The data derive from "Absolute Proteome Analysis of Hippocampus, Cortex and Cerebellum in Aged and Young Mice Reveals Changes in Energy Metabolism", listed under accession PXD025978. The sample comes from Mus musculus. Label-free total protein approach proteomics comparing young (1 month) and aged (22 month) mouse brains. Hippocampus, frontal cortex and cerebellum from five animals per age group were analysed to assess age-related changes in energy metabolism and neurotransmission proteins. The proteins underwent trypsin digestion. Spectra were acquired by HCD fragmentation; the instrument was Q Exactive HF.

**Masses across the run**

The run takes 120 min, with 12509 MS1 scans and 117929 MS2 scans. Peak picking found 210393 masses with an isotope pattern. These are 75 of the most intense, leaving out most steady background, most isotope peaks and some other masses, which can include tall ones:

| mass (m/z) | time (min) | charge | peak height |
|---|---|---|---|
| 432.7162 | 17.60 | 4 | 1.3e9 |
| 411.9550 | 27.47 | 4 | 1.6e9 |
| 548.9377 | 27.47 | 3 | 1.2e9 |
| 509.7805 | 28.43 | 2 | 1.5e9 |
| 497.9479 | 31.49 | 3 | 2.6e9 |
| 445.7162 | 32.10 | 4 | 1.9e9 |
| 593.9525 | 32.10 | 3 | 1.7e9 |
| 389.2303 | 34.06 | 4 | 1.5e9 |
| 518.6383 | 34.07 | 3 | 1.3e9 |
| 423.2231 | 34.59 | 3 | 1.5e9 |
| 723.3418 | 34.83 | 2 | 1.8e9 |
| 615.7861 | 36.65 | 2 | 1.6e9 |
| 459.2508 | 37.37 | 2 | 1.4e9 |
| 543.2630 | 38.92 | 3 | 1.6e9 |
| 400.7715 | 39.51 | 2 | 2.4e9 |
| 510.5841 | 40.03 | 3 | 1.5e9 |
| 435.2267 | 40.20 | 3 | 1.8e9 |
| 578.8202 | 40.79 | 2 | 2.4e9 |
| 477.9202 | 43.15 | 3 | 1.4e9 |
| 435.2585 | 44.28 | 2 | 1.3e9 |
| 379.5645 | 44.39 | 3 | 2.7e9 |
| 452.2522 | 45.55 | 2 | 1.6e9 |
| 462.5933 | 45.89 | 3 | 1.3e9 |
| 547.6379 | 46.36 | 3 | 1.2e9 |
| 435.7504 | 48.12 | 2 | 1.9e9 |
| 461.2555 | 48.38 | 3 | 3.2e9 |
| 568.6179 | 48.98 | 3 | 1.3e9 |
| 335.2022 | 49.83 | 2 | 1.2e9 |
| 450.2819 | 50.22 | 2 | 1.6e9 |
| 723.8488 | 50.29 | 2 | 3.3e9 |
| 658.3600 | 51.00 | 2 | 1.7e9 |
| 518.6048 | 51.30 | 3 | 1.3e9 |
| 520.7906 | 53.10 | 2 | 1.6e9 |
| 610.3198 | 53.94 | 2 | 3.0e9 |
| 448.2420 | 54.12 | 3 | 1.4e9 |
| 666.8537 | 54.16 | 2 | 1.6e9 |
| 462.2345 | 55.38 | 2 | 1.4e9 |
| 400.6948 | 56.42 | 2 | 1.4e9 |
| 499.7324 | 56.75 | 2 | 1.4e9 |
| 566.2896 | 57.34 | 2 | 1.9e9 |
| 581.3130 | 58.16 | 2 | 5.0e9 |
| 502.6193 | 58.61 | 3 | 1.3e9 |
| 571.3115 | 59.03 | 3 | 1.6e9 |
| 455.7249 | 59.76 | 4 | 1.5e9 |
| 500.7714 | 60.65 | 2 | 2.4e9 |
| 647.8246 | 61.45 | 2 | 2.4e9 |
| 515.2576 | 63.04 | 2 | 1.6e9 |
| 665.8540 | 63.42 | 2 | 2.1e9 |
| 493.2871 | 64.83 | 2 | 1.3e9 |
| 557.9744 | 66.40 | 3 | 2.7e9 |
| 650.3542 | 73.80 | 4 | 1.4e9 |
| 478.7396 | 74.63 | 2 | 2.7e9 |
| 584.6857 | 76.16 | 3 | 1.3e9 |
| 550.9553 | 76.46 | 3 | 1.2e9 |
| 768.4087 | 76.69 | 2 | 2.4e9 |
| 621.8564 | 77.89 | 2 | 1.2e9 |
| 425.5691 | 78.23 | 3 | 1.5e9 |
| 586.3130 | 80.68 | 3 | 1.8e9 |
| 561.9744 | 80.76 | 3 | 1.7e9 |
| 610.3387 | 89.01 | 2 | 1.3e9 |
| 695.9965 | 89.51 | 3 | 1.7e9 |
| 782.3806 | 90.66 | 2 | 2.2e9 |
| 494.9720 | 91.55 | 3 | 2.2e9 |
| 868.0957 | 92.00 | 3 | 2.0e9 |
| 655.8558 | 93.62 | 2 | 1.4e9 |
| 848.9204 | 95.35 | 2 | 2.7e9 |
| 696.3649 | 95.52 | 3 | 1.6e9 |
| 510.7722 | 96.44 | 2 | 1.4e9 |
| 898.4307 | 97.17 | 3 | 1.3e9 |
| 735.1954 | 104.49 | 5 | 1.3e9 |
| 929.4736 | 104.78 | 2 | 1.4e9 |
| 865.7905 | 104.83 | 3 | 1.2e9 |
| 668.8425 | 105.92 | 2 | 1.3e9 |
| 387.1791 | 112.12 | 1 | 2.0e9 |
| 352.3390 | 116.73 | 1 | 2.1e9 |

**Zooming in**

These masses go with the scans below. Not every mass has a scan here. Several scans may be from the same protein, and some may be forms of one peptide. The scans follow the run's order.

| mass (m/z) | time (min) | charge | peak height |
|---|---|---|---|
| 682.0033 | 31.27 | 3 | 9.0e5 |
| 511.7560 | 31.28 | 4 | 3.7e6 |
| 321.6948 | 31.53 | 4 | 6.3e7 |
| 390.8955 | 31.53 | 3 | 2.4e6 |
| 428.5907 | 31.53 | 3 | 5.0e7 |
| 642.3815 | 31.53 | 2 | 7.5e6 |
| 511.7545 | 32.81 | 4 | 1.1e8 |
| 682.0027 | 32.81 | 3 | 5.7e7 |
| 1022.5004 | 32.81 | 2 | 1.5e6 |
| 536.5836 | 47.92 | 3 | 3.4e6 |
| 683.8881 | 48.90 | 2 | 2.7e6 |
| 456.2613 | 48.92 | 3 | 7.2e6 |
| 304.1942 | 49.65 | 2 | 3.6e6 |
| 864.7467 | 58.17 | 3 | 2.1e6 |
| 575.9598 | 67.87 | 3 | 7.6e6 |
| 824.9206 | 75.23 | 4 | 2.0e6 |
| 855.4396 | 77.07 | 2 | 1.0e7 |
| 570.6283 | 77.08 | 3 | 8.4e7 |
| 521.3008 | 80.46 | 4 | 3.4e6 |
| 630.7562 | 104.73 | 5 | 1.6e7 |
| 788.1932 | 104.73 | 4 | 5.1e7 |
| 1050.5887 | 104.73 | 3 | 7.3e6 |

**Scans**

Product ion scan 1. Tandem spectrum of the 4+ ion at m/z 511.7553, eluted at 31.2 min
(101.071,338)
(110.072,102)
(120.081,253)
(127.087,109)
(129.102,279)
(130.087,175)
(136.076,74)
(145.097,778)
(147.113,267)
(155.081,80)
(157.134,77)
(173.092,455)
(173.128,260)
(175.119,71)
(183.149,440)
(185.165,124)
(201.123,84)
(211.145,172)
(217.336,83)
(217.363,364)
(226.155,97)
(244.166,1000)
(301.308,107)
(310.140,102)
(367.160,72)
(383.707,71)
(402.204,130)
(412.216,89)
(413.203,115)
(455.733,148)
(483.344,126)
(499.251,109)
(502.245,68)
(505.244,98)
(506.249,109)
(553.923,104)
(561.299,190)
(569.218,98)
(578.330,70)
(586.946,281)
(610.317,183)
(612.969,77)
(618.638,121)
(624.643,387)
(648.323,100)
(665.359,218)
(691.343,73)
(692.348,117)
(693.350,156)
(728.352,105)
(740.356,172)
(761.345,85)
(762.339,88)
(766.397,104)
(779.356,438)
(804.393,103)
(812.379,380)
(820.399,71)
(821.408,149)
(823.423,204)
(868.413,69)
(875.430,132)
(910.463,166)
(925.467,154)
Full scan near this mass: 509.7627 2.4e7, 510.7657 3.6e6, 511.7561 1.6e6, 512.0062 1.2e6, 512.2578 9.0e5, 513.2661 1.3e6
Peak labels:
147.11 y1 +K
578.33 y5
665.36 y6 +S
766.40 y7 +T
383.71 y7 2+
823.42 y8 +G
412.22 y8 2+
910.46 y9 +S
455.73 y9 2+
499.25 y10 2+ +S
553.92 y15 3+
586.95 y16 3+ +V
624.64 y17 3+ +L
648.32 y18 3+ +A
173.09 b2 +TA
129.10 y1-H2O
130.09 y1-NH3
561.30 y5-NH3
155.08 b2-H2O
145.10 a2
120.08 immonium F
First choice: TALVERDDFSSGTSSRSTK
Conf.: 99%
Lower-ranked matches: n/a
Source protein: Glycerol-3-phosphate dehydrogenase, mitochondrial (Gpd2, Q64521)

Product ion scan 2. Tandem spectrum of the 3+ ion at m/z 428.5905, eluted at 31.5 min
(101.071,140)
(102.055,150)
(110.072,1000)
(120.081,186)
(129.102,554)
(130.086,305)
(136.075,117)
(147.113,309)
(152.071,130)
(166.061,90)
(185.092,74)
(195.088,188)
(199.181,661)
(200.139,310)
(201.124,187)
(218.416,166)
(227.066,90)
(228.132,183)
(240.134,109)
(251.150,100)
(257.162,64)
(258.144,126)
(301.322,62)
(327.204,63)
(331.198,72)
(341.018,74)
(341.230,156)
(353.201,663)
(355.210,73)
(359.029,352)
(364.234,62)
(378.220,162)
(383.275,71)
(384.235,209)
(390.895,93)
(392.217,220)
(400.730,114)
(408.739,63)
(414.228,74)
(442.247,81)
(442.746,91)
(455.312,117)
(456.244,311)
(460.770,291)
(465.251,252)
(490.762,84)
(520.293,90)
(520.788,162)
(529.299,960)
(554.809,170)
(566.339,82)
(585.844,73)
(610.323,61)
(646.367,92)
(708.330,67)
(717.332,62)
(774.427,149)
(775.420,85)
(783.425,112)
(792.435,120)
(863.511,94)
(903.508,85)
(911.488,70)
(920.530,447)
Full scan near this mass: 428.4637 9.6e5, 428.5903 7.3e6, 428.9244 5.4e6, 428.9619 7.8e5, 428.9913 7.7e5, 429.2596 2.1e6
Peak labels:
147.11 y1 +K
863.51 y7
920.53 y8 +G
460.77 y8 2+
529.30 y9 2+ +H
353.20 y9 3+
585.84 y10 2+ +I
390.90 y10 3+
364.23 b3 +LIH
129.10 y1-H2O
130.09 y1-NH3
257.16 y2-H2O
258.14 y2-NH3
903.51 y8-NH3
520.79 y9-NH3 2+
199.18 a2
101.07 immonium Q
110.07 immonium H
136.08 immonium Y
First choice: LIHGGVRYLQK
Conf.: 99%
Lower-ranked matches: n/a
Source protein: Glycerol-3-phosphate dehydrogenase, mitochondrial (Gpd2, Q64521)

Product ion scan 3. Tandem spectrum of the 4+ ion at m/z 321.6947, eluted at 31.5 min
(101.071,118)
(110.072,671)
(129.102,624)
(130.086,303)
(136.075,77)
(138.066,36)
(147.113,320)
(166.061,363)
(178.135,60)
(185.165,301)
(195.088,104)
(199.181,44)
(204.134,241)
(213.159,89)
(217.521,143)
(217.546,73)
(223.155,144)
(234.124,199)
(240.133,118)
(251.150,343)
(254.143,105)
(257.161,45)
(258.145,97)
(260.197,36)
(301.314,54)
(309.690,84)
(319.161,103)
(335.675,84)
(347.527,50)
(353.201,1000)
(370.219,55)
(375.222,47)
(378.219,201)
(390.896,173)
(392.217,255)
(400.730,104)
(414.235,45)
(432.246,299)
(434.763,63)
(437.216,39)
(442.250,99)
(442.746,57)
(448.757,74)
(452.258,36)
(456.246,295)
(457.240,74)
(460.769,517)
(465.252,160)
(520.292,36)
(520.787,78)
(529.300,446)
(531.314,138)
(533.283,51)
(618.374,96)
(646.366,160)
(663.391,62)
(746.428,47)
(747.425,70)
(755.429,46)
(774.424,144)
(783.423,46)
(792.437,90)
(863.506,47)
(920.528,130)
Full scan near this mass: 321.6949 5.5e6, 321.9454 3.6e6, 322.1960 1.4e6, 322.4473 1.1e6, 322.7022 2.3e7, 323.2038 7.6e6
The same neutral mass as scan 2, in a different charge state and at about the same time. Shared peaks include that scan's y1, y7, y8, y8 2+, y9 2+, y9 3+ and y10 3+.
Peak labels:
147.11 y1 +K
863.51 y7
920.53 y8 +G
460.77 y8 2+
529.30 y9 2+ +H
353.20 y9 3+
390.90 y10 3+ +I
448.76 b8 2+
129.10 y1-H2O
130.09 y1-NH3
257.16 y2-H2O
258.15 y2-NH3
452.26 y8-NH3 2+
520.79 y9-NH3 2+
199.18 a2
370.22 internal GGVR
101.07 immonium Q
110.07 immonium H
136.08 immonium Y
First choice: LIHGGVRYLQK
Conf.: 99%
Lower-ranked matches: n/a
Source protein: Glycerol-3-phosphate dehydrogenase, mitochondrial (Gpd2, Q64521)

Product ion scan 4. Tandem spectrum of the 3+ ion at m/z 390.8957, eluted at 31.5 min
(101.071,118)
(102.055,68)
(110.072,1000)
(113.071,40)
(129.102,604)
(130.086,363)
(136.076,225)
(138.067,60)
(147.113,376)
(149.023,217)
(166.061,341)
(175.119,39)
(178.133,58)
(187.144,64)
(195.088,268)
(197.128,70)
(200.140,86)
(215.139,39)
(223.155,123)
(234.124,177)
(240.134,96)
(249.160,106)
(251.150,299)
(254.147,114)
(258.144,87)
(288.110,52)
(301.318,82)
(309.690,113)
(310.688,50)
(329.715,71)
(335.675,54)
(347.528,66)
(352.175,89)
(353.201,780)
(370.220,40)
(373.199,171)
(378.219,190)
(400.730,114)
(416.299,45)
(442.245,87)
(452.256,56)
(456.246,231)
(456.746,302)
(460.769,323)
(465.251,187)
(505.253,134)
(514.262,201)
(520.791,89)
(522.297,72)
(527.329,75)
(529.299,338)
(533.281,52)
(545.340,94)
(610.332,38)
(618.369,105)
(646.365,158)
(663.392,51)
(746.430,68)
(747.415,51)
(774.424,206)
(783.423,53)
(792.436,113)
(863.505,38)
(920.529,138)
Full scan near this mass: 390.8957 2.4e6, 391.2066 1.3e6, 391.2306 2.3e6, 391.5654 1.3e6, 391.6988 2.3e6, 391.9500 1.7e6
Relative to scan 2, this peptide measures about 113.08 Da lighter. The two peak together, so the shorter may have broken off the longer in the ion source. The peaks in common include scan 2's y1, y7, y8, y8 2+, y9 2+ and y9 3+. Moved by the same mass: scan 2's b3 to 251.15 (b2 here).
Peak labels:
147.11 y1 +K
863.51 y7
920.53 y8 +G
460.77 y8 2+
529.30 y9 2+ +H
353.20 y9 3+
251.15 b2 +IH
310.69 b6 2+
783.42 b7 +Y
129.10 y1-H2O
130.09 y1-NH3
258.14 y2-NH3
452.26 y8-NH3 2+
223.16 a2
370.22 internal GGVR
101.07 immonium Q
110.07 immonium H
136.08 immonium Y
First choice: IHGGVRYLQK
Conf.: 99%
Lower-ranked matches: n/a
Source protein: Glycerol-3-phosphate dehydrogenase, mitochondrial (Gpd2, Q64521)

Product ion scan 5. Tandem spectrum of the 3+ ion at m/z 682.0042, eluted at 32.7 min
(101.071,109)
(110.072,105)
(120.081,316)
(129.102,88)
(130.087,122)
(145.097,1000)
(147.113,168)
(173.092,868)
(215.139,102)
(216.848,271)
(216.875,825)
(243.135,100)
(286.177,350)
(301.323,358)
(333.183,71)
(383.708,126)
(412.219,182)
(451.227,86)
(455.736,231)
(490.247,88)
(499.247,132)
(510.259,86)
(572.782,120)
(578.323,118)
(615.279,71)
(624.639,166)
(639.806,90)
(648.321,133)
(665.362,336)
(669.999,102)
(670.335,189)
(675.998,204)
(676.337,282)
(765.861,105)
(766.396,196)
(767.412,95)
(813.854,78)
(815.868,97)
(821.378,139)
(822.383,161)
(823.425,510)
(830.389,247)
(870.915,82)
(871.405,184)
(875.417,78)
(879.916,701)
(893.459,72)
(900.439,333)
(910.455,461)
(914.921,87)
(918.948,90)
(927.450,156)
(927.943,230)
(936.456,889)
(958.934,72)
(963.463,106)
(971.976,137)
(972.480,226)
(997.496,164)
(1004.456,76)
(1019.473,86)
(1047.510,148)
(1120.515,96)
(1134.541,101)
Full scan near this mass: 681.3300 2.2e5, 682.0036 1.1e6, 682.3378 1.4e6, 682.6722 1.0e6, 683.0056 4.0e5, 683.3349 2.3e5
Same neutral mass as scan 1, in a different charge state. Recurring here: scan 1's y7, y7 2+, y8, y8 2+, y9, y9 2+, y10 2+ and y17 3+.
Peak labels:
147.11 y1 +K
578.32 y5
665.36 y6 +S
333.18 y6 2+
766.40 y7 +T
383.71 y7 2+
823.43 y8 +G
412.22 y8 2+
910.46 y9 +S
455.74 y9 2+
997.50 y10 +S
499.25 y10 2+
572.78 y11 2+ +F
765.86 y14 2+ +RDD
830.39 y15 2+ +E
879.92 y16 2+ +V
936.46 y17 2+ +L
624.64 y17 3+
971.98 y18 2+ +A
173.09 b2 +TA
286.18 b3 +L
900.44 b8
1047.51 b9 +F
1134.54 b10 +S
639.81 b12 2+ +SG
129.10 y1-H2O
130.09 y1-NH3
648.32 y6-NH3
490.25 y10-H2O 2+
821.38 y15-H2O 2+
870.92 y16-H2O 2+
871.41 y16-NH3 2+
927.45 y17-H2O 2+
927.94 y17-NH3 2+
963.46 y18-NH3 2+
767.41 b7-H2O
145.10 a2
676.00 prec-H2O 3+
676.34 prec-NH3 3+
120.08 immonium F
972.48 y18 2+ iso1
First choice: TALVERDDFSSGTSSRSTK
Conf.: 99%
Lower-ranked matches: n/a
Source protein: Glycerol-3-phosphate dehydrogenase, mitochondrial (Gpd2, Q64521)

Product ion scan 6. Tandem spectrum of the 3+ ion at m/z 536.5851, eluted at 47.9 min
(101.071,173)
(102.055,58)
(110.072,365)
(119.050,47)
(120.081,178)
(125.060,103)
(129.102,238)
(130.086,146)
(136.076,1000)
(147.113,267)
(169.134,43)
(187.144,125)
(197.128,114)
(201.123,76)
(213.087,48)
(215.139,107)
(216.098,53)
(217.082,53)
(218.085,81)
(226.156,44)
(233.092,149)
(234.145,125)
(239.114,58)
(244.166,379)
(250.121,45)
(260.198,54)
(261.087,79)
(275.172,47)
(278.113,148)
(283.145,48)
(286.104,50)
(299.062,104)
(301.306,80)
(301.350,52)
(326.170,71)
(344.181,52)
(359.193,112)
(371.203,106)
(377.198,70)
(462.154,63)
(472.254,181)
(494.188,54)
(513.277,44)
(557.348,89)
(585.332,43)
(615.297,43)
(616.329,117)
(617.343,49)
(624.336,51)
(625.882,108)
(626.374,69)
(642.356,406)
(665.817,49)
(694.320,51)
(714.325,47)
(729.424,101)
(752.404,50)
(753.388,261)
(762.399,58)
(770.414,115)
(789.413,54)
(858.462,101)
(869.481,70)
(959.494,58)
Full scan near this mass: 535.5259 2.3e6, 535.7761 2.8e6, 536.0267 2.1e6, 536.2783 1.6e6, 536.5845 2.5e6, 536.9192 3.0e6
Peak labels:
147.11 y1 +K
244.17 y5 2+
615.30 y11 2+
278.11 b2 +YN
129.10 y1-H2O
130.09 y1-NH3
201.12 y2-NH3
261.09 b2-NH3
250.12 a2
110.07 immonium H
120.08 immonium F
136.08 immonium Y
First choice: YNTPHDMFDVVAAK
Conf.: 40%
Lower-ranked matches: n/a
Source protein: Nebulin (Neb, A0A571BF58), if the peptide is right

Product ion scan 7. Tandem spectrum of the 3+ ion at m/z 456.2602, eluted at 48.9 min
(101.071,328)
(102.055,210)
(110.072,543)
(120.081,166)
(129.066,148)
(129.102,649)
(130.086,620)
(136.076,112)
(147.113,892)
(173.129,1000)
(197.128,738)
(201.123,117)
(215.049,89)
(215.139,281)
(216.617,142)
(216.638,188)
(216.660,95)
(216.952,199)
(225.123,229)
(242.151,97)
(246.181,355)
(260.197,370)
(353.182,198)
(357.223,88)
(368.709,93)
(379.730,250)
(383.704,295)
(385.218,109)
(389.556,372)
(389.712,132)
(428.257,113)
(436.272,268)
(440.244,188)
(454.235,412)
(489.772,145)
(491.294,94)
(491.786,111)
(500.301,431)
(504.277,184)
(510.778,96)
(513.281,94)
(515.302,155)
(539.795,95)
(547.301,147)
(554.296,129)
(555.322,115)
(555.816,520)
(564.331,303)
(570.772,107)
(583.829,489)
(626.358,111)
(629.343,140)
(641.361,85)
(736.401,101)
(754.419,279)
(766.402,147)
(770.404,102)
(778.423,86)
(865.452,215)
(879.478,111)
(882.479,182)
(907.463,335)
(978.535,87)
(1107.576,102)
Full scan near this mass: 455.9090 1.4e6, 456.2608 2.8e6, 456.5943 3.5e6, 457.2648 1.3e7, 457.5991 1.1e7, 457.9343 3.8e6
Peak labels:
147.11 y1 +K
260.20 y2 +I
515.30 y8 2+
583.83 y9 2+ +H
389.56 y9 3+
201.12 b2 +SL
368.71 b6 2+
978.54 b8 +LE
489.77 b8 2+
1107.58 b9 +E
554.30 b9 2+
129.10 y1-H2O
130.09 y1-NH3
173.13 a2
102.06 immonium E
110.07 immonium H
First choice: SLHERILEEIK
Conf.: 99%
Lower-ranked matches: n/a
Source protein: Protein spire homolog 1 (Spire1, Q52KF3)

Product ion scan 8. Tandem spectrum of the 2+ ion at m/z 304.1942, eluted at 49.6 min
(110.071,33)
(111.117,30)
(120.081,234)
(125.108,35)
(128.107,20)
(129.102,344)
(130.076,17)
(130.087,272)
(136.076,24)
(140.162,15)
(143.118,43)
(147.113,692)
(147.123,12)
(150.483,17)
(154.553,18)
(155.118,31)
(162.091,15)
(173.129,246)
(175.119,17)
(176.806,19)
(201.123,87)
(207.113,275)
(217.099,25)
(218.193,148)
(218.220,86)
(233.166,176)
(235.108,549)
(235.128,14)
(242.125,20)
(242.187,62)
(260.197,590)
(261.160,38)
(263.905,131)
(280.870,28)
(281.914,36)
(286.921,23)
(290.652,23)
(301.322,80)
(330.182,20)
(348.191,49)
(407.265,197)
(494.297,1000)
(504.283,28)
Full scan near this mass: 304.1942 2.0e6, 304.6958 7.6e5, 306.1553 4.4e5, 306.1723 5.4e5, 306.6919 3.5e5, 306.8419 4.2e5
Peak labels: no assignments
First choice: unidentified

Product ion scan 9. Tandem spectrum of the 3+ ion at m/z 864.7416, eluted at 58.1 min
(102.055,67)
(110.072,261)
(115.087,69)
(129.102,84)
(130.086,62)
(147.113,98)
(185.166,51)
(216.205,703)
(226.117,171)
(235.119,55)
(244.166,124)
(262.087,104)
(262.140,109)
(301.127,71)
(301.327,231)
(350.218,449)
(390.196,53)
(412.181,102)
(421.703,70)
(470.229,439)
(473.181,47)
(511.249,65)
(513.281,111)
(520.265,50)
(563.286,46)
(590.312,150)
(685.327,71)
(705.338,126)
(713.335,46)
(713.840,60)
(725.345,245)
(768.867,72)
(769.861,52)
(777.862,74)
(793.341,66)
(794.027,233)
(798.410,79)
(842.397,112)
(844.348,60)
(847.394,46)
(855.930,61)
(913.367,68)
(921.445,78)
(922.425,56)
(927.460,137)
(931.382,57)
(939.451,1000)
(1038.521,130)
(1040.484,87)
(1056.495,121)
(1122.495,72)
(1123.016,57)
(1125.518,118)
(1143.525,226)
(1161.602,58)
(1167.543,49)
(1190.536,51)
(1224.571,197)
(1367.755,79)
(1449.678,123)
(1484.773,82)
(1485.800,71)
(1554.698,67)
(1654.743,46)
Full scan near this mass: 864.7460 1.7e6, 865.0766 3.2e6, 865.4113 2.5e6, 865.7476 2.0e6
Peak labels:
147.11 y1 +K
262.14 y2 +D
390.20 y3 +Q
590.31 y5 +SL
705.34 y6 +D
842.40 y7 +H
421.70 y7 2+
939.45 y8 +P
470.23 y8 2+
1038.52 y9 +V
1167.54 y10 +E
1224.57 y11 +G
1449.68 y13 +PQ
725.35 y13 2+
768.87 y14 2+ +S
1040.48 y19 2+
1190.54 y21 2+ +HY
794.03 y21 3+
350.22 b3 +VLH
513.28 b4 +Y
685.33 b6 +GD
798.41 b7 +L
927.46 b8 +E
1056.50 b9 +E
1143.53 b10 +S
713.34 b13 2+ +PQG
1554.70 b14 +E
777.86 b14 2+
129.10 y1-H2O
130.09 y1-NH3
921.45 y8-H2O
922.43 y8-NH3
511.25 y9-NH3 2+
1125.52 b10-H2O
185.17 a2
226.12 internal PQ
235.12 internal PH
301.13 internal HY
412.18 internal PQGE
102.06 immonium E
110.07 immonium H
713.84 b13 2+ iso1
First choice: VLHYGDLEESPQGEVPHDSLQDK
Conf.: 99%
Lower-ranked matches: n/a
Source protein: Engulfment and cell motility protein 1 (Elmo1, Q8BPU7)

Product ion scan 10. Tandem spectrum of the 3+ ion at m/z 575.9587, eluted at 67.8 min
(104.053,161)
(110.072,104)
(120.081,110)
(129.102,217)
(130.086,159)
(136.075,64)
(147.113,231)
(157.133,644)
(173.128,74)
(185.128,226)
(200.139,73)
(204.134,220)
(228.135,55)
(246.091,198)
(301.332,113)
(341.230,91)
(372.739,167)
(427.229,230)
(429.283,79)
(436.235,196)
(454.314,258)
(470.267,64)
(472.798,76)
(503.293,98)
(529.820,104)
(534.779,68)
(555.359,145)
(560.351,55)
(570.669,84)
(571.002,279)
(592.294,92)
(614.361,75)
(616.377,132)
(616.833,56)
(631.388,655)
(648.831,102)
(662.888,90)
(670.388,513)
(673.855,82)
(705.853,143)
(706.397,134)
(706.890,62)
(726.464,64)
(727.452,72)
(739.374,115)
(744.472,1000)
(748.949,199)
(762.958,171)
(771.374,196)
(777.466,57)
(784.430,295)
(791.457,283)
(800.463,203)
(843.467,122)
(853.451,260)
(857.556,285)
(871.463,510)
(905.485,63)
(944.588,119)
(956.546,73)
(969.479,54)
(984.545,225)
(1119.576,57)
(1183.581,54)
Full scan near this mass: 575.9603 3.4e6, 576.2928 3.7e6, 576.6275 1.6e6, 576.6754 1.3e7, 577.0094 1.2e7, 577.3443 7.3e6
Peak labels:
147.11 y1 +K
969.48 y7
534.78 y8 2+ +V
1183.58 y9 +D
592.29 y9 2+
648.83 y10 2+ +L
705.85 y11 2+ +N
771.37 y12 2+ +M
185.13 b2 +AI
129.10 y1-H2O
130.09 y1-NH3
905.49 y7-CH4SO
1119.58 y9-CH4SO
616.83 y10-CH4SO 2+
673.86 y11-CH4SO 2+
739.37 b7-H2O
157.13 a2
104.05 immonium M
136.08 immonium Y
First choice: AIMNLDVEQYRM(ox)VK
Conf.: 99%
Lower-ranked matches: n/a
Source protein: Glycerol-3-phosphate dehydrogenase, mitochondrial (Gpd2, Q64521)
Another precursor seems to contribute: RIALTDNSLIARSLGK (3+), giving y2 204.13, b3 341.23, b4 454.31, b5 555.36, y5 560.35, y6 631.39, b6 670.39, y7 744.47, b7 784.43, y8 857.56, b8 871.46, y9 944.59, b9 984.55

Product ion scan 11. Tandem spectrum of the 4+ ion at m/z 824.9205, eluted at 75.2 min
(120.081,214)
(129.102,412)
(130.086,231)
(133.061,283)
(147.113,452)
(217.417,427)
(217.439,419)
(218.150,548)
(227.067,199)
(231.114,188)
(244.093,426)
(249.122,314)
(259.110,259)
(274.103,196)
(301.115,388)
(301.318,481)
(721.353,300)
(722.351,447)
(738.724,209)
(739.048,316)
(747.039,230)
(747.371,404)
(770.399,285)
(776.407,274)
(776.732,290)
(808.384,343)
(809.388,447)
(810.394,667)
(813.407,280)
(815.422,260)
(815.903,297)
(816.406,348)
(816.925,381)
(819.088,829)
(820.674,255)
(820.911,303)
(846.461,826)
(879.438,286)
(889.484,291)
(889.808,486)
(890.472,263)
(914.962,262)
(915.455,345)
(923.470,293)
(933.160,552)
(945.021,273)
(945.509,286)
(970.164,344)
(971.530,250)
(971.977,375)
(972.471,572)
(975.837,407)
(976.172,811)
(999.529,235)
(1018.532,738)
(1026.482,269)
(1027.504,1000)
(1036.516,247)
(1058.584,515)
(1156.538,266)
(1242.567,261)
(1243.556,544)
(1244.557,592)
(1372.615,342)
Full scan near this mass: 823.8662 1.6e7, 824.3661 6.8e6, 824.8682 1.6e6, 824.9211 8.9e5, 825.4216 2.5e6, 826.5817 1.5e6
Peak labels:
147.11 y1 +K
218.15 y2 +A
879.44 y15 2+
914.96 y16 2+ +A
971.98 y17 2+ +N
747.04 y20 3+ +PAQ
274.10 b3 +N(deam)GT
1058.58 b10
770.40 b15 2+
129.10 y1-H2O
130.09 y1-NH3
1027.50 y18-NH3 2+
820.67 prec-NH3 4+
747.37 y20 3+ iso1
915.46 y16 2+ iso1
972.47 y17 2+ iso1
First choice: N(deam)GTILRLTTSPAQNAQQLHERIQSSSMDAK
Conf.: 55%
Lower-ranked matches: n/a
Source protein: Engulfment and cell motility protein 1 (Elmo1, Q8BPU7), if the peptide is right

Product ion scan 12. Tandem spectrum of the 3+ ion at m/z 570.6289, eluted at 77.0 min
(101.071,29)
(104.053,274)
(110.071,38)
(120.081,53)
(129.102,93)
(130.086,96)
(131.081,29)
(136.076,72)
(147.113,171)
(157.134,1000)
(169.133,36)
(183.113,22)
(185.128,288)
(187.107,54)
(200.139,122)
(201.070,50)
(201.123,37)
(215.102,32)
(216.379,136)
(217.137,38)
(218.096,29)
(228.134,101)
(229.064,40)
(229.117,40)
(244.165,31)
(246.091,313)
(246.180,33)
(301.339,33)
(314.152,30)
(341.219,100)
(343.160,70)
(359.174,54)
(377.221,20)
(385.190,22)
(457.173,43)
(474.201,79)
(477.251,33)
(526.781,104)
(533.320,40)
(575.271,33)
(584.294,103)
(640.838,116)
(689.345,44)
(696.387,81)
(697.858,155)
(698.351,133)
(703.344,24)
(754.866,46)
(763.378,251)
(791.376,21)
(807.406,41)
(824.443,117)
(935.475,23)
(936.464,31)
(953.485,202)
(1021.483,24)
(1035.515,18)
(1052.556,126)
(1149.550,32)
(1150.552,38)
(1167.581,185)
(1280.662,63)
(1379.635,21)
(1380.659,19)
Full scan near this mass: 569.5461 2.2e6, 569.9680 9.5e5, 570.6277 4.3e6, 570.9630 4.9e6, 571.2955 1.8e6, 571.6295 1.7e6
Against scan 10, the neutral mass is about 15.99 Da lighter. Shared peaks include that scan's b2 and y1. Shifted by that mass, divided by the ion's charge: scan 10's y7 to 953.49, y8 2+ to 526.78, y9 to 1167.58, y9 2+ to 584.29, y10 2+ to 640.84.
Peak labels:
147.11 y1 +K
246.18 y2 +V
377.22 y3 +M
533.32 y4 +R
696.39 y5 +Y
824.44 y6 +Q
953.49 y7 +E
477.25 y7 2+
1052.56 y8 +V
526.78 y8 2+
1167.58 y9 +D
584.29 y9 2+
1280.66 y10 +L
640.84 y10 2+
697.86 y11 2+ +N
763.38 y12 2+ +M
185.13 b2 +AI
129.10 y1-H2O
130.09 y1-NH3
935.48 y7-H2O
936.46 y7-NH3
1150.55 y9-NH3
689.35 y11-NH3 2+
754.87 y12-NH3 2+
157.13 a2
187.11 internal DV-CO
200.14 internal NL-CO
201.12 internal LD-CO
215.10 internal DV
218.10 internal MN-CO
228.13 internal NL
229.12 internal LD
246.09 internal MN
343.16 internal NLD
359.17 internal IMN
474.20 internal MNLD
101.07 immonium Q
104.05 immonium M
136.08 immonium Y
First choice: AIMNLDVEQYRMVK
Conf.: 99%
Lower-ranked matches: n/a
Source protein: Glycerol-3-phosphate dehydrogenase, mitochondrial (Gpd2, Q64521)

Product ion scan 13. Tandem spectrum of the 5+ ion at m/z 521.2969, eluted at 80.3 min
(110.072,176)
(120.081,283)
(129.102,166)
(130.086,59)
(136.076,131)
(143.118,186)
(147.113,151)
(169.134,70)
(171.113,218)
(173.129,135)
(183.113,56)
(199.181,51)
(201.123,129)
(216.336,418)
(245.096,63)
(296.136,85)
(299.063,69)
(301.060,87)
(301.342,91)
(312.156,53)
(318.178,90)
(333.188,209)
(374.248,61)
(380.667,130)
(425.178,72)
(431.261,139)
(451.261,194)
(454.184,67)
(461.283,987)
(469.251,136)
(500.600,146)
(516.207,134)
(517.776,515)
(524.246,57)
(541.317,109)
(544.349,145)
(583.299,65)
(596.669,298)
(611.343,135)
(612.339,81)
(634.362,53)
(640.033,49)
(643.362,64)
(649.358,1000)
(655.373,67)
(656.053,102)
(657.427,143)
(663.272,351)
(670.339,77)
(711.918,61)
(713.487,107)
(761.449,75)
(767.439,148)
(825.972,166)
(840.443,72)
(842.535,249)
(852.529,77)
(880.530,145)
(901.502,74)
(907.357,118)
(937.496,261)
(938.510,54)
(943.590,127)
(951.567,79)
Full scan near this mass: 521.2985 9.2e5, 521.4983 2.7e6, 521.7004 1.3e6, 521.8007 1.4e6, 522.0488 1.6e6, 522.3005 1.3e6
Peak labels:
147.11 y1 +K
374.25 y3 +AR
461.28 y4 +S
656.05 y17 3+
296.14 b3 +SAH
425.18 b4 +E
524.25 b5 +V
611.34 b16 3+
649.36 b17 3+ +N
129.10 y1-H2O
130.09 y1-NH3
110.07 immonium H
120.08 immonium F
First choice: SAHEVILDFIRSRPPLNPVSARK
Conf.: 90%
Lower-ranked matches: n/a
Source protein: Protein spire homolog 1 (Spire1, Q52KF3)
Another precursor seems to contribute: VALEGLRPTIPPGISPHVCK (4+), giving b2 171.11, y5 583.30, y6 670.34, y8 840.44, y9 937.50

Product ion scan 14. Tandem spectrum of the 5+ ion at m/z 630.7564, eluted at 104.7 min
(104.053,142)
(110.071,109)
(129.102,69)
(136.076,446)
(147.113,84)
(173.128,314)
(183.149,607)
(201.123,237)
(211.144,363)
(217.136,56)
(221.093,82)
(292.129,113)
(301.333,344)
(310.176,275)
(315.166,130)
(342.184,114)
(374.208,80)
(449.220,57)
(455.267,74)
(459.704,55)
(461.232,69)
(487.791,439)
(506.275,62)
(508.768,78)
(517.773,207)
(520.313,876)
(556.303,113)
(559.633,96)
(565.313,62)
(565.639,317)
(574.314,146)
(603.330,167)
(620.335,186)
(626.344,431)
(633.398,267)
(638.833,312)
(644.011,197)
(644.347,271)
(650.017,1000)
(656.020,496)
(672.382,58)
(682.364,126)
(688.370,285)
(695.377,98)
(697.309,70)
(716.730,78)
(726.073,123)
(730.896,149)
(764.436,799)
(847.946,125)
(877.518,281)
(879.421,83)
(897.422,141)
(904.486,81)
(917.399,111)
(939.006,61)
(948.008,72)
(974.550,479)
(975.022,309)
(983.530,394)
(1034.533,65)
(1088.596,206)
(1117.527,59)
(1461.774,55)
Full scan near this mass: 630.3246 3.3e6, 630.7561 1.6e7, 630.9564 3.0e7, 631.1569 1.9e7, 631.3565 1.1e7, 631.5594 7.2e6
Peak labels:
147.11 y1 +K
310.18 y2 +Y
520.31 y4 +PL
633.40 y5 +L
764.44 y6 +M
877.52 y7 +I
487.79 y8 2+ +P
461.23 b8 2+
1034.53 b9 +L
517.77 b9 2+
574.31 b10 2+ +L
638.83 b11 2+ +E
695.38 b12 2+ +I
730.90 b13 2+ +A
847.95 b15 2+ +PH
565.64 b15 3+
904.49 b16 2+ +L
603.33 b16 3+
948.01 b17 2+ +S
983.53 b18 2+ +A
656.02 b18 3+
688.37 b19 3+ +P
1088.60 b20 2+ +L
726.07 b20 3+
129.10 y1-H2O
374.21 y6-NH3 2+
508.77 b9-H2O 2+
565.31 b10-H2O 2+
939.01 b17-H2O 2+
975.02 b18-NH3 2+
173.13 internal LS-CO
183.15 internal PL-CO
201.12 internal LS
211.14 internal PL
342.18 internal PIM
455.27 internal LPIM
506.28 internal PHLSA
104.05 immonium M
110.07 immonium H
136.08 immonium Y
First choice: EALHERANLLEIAPHLSAPLPIMLPLYK
Conf.: 99%
Lower-ranked matches: n/a
Source protein: Glycerol-3-phosphate dehydrogenase, mitochondrial (Gpd2, Q64521)

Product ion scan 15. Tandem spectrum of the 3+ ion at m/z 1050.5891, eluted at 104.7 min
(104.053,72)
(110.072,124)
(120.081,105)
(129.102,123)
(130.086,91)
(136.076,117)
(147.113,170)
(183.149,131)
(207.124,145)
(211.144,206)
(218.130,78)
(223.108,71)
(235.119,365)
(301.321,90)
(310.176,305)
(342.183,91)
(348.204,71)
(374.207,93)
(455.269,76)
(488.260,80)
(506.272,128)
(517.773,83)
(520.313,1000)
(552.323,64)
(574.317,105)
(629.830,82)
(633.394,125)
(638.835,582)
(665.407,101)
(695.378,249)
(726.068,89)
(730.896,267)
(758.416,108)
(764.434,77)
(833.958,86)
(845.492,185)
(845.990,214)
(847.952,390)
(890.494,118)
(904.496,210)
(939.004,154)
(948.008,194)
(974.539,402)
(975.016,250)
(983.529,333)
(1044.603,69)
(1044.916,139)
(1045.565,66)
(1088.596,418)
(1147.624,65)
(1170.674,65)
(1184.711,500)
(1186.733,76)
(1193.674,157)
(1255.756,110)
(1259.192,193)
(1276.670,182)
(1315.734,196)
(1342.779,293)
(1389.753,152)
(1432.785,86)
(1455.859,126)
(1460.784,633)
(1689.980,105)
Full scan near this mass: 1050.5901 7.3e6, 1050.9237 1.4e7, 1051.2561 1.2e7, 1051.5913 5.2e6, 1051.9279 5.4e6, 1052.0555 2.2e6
Same neutral mass as scan 14, in a different charge state and at about the same time. The peaks in common include scan 14's b17 2+, b18 2+, b20 2+, y1, y2, y4, y5 and y6.
Peak labels:
147.11 y1 +K
310.18 y2 +Y
520.31 y4 +PL
633.39 y5 +L
764.43 y6 +M
1184.71 y10
1255.76 y11 +A
1342.78 y12 +S
1455.86 y13 +L
1689.98 y15 +PH
845.49 y15 2+
517.77 b9 2+
1147.62 b10 +L
574.32 b10 2+
1276.67 b11 +E
638.84 b11 2+
1389.75 b12 +I
695.38 b12 2+
1460.78 b13 +A
730.90 b13 2+
847.95 b15 2+ +PH
904.50 b16 2+ +L
948.01 b17 2+ +S
983.53 b18 2+ +A
1088.60 b20 2+ +PL
1193.67 b22 2+ +PI
1259.19 b23 2+ +M
1315.73 b24 2+ +L
129.10 y1-H2O
130.09 y1-NH3
374.21 y6-NH3 2+
629.83 b11-H2O 2+
939.00 b17-H2O 2+
975.02 b18-NH3 2+
1432.79 a13
1044.92 prec-NH3 3+
183.15 internal PL-CO
207.12 internal PH-CO
211.14 internal PL
235.12 internal PH
342.18 internal PIM
348.20 internal PHL
455.27 internal LPIM
506.27 internal PHLSA
552.32 internal PLPIM
665.41 internal PLPIML
104.05 immonium M
110.07 immonium H
136.08 immonium Y
845.99 y15 2+ iso1
First choice: EALHERANLLEIAPHLSAPLPIMLPLYK
Conf.: 99%
Lower-ranked matches: n/a
Source protein: Glycerol-3-phosphate dehydrogenase, mitochondrial (Gpd2, Q64521)

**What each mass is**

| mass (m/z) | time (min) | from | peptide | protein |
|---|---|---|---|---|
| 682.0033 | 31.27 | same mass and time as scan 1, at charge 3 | TALVERDDFSSGTSSRSTK | Gpd2 |
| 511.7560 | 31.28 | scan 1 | TALVERDDFSSGTSSRSTK | Gpd2 |
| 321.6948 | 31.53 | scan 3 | LIHGGVRYLQK | Gpd2 |
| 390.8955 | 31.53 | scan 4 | IHGGVRYLQK | Gpd2 |
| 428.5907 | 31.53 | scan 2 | LIHGGVRYLQK | Gpd2 |
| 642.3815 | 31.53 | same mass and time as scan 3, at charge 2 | LIHGGVRYLQK | Gpd2 |
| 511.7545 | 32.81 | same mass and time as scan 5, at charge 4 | TALVERDDFSSGTSSRSTK | Gpd2 |
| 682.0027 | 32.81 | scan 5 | TALVERDDFSSGTSSRSTK | Gpd2 |
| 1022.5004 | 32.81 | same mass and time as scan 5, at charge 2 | TALVERDDFSSGTSSRSTK | Gpd2 |
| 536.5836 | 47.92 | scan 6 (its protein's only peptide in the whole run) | YNTPHDMFDVVAAK (only a guess) | Neb, if the peptide is right (rests on one peptide) |
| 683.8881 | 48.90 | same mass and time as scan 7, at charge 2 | SLHERILEEIK | Spire1 |
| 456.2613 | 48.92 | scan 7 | SLHERILEEIK | Spire1 |
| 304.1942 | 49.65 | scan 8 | unknown | - |
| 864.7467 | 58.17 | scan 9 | VLHYGDLEESPQGEVPHDSLQDK | Elmo1 |
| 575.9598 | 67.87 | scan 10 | AIMNLDVEQYRM(ox)VK | Gpd2 |
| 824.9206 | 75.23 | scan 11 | N(deam)GTILRLTTSPAQNAQQLHERIQSSSMDAK (uncertain) | Elmo1, if the peptide is right |
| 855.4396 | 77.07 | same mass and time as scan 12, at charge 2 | AIMNLDVEQYRMVK | Gpd2 |
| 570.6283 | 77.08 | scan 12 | AIMNLDVEQYRMVK | Gpd2 |
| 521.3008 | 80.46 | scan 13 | SAHEVILDFIRSRPPLNPVSARK | Spire1 |
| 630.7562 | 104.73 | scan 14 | EALHERANLLEIAPHLSAPLPIMLPLYK | Gpd2 |
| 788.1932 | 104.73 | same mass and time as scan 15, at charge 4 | EALHERANLLEIAPHLSAPLPIMLPLYK | Gpd2 |
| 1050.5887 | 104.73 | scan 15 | EALHERANLLEIAPHLSAPLPIMLPLYK | Gpd2 |

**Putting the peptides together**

- Scans 1, 2, 3, 4, 5, 10, 12, 14 and 15: 5 peptides of Glycerol-3-phosphate dehydrogenase, mitochondrial (Gpd2, Q64521). These scans cover residues 95-166 of its 727 residues.
- Scans 7 and 13: 2 peptides of Protein spire homolog 1 (Spire1, Q52KF3). These scans cover residues 178-200 and 210-220 of its 598 residues.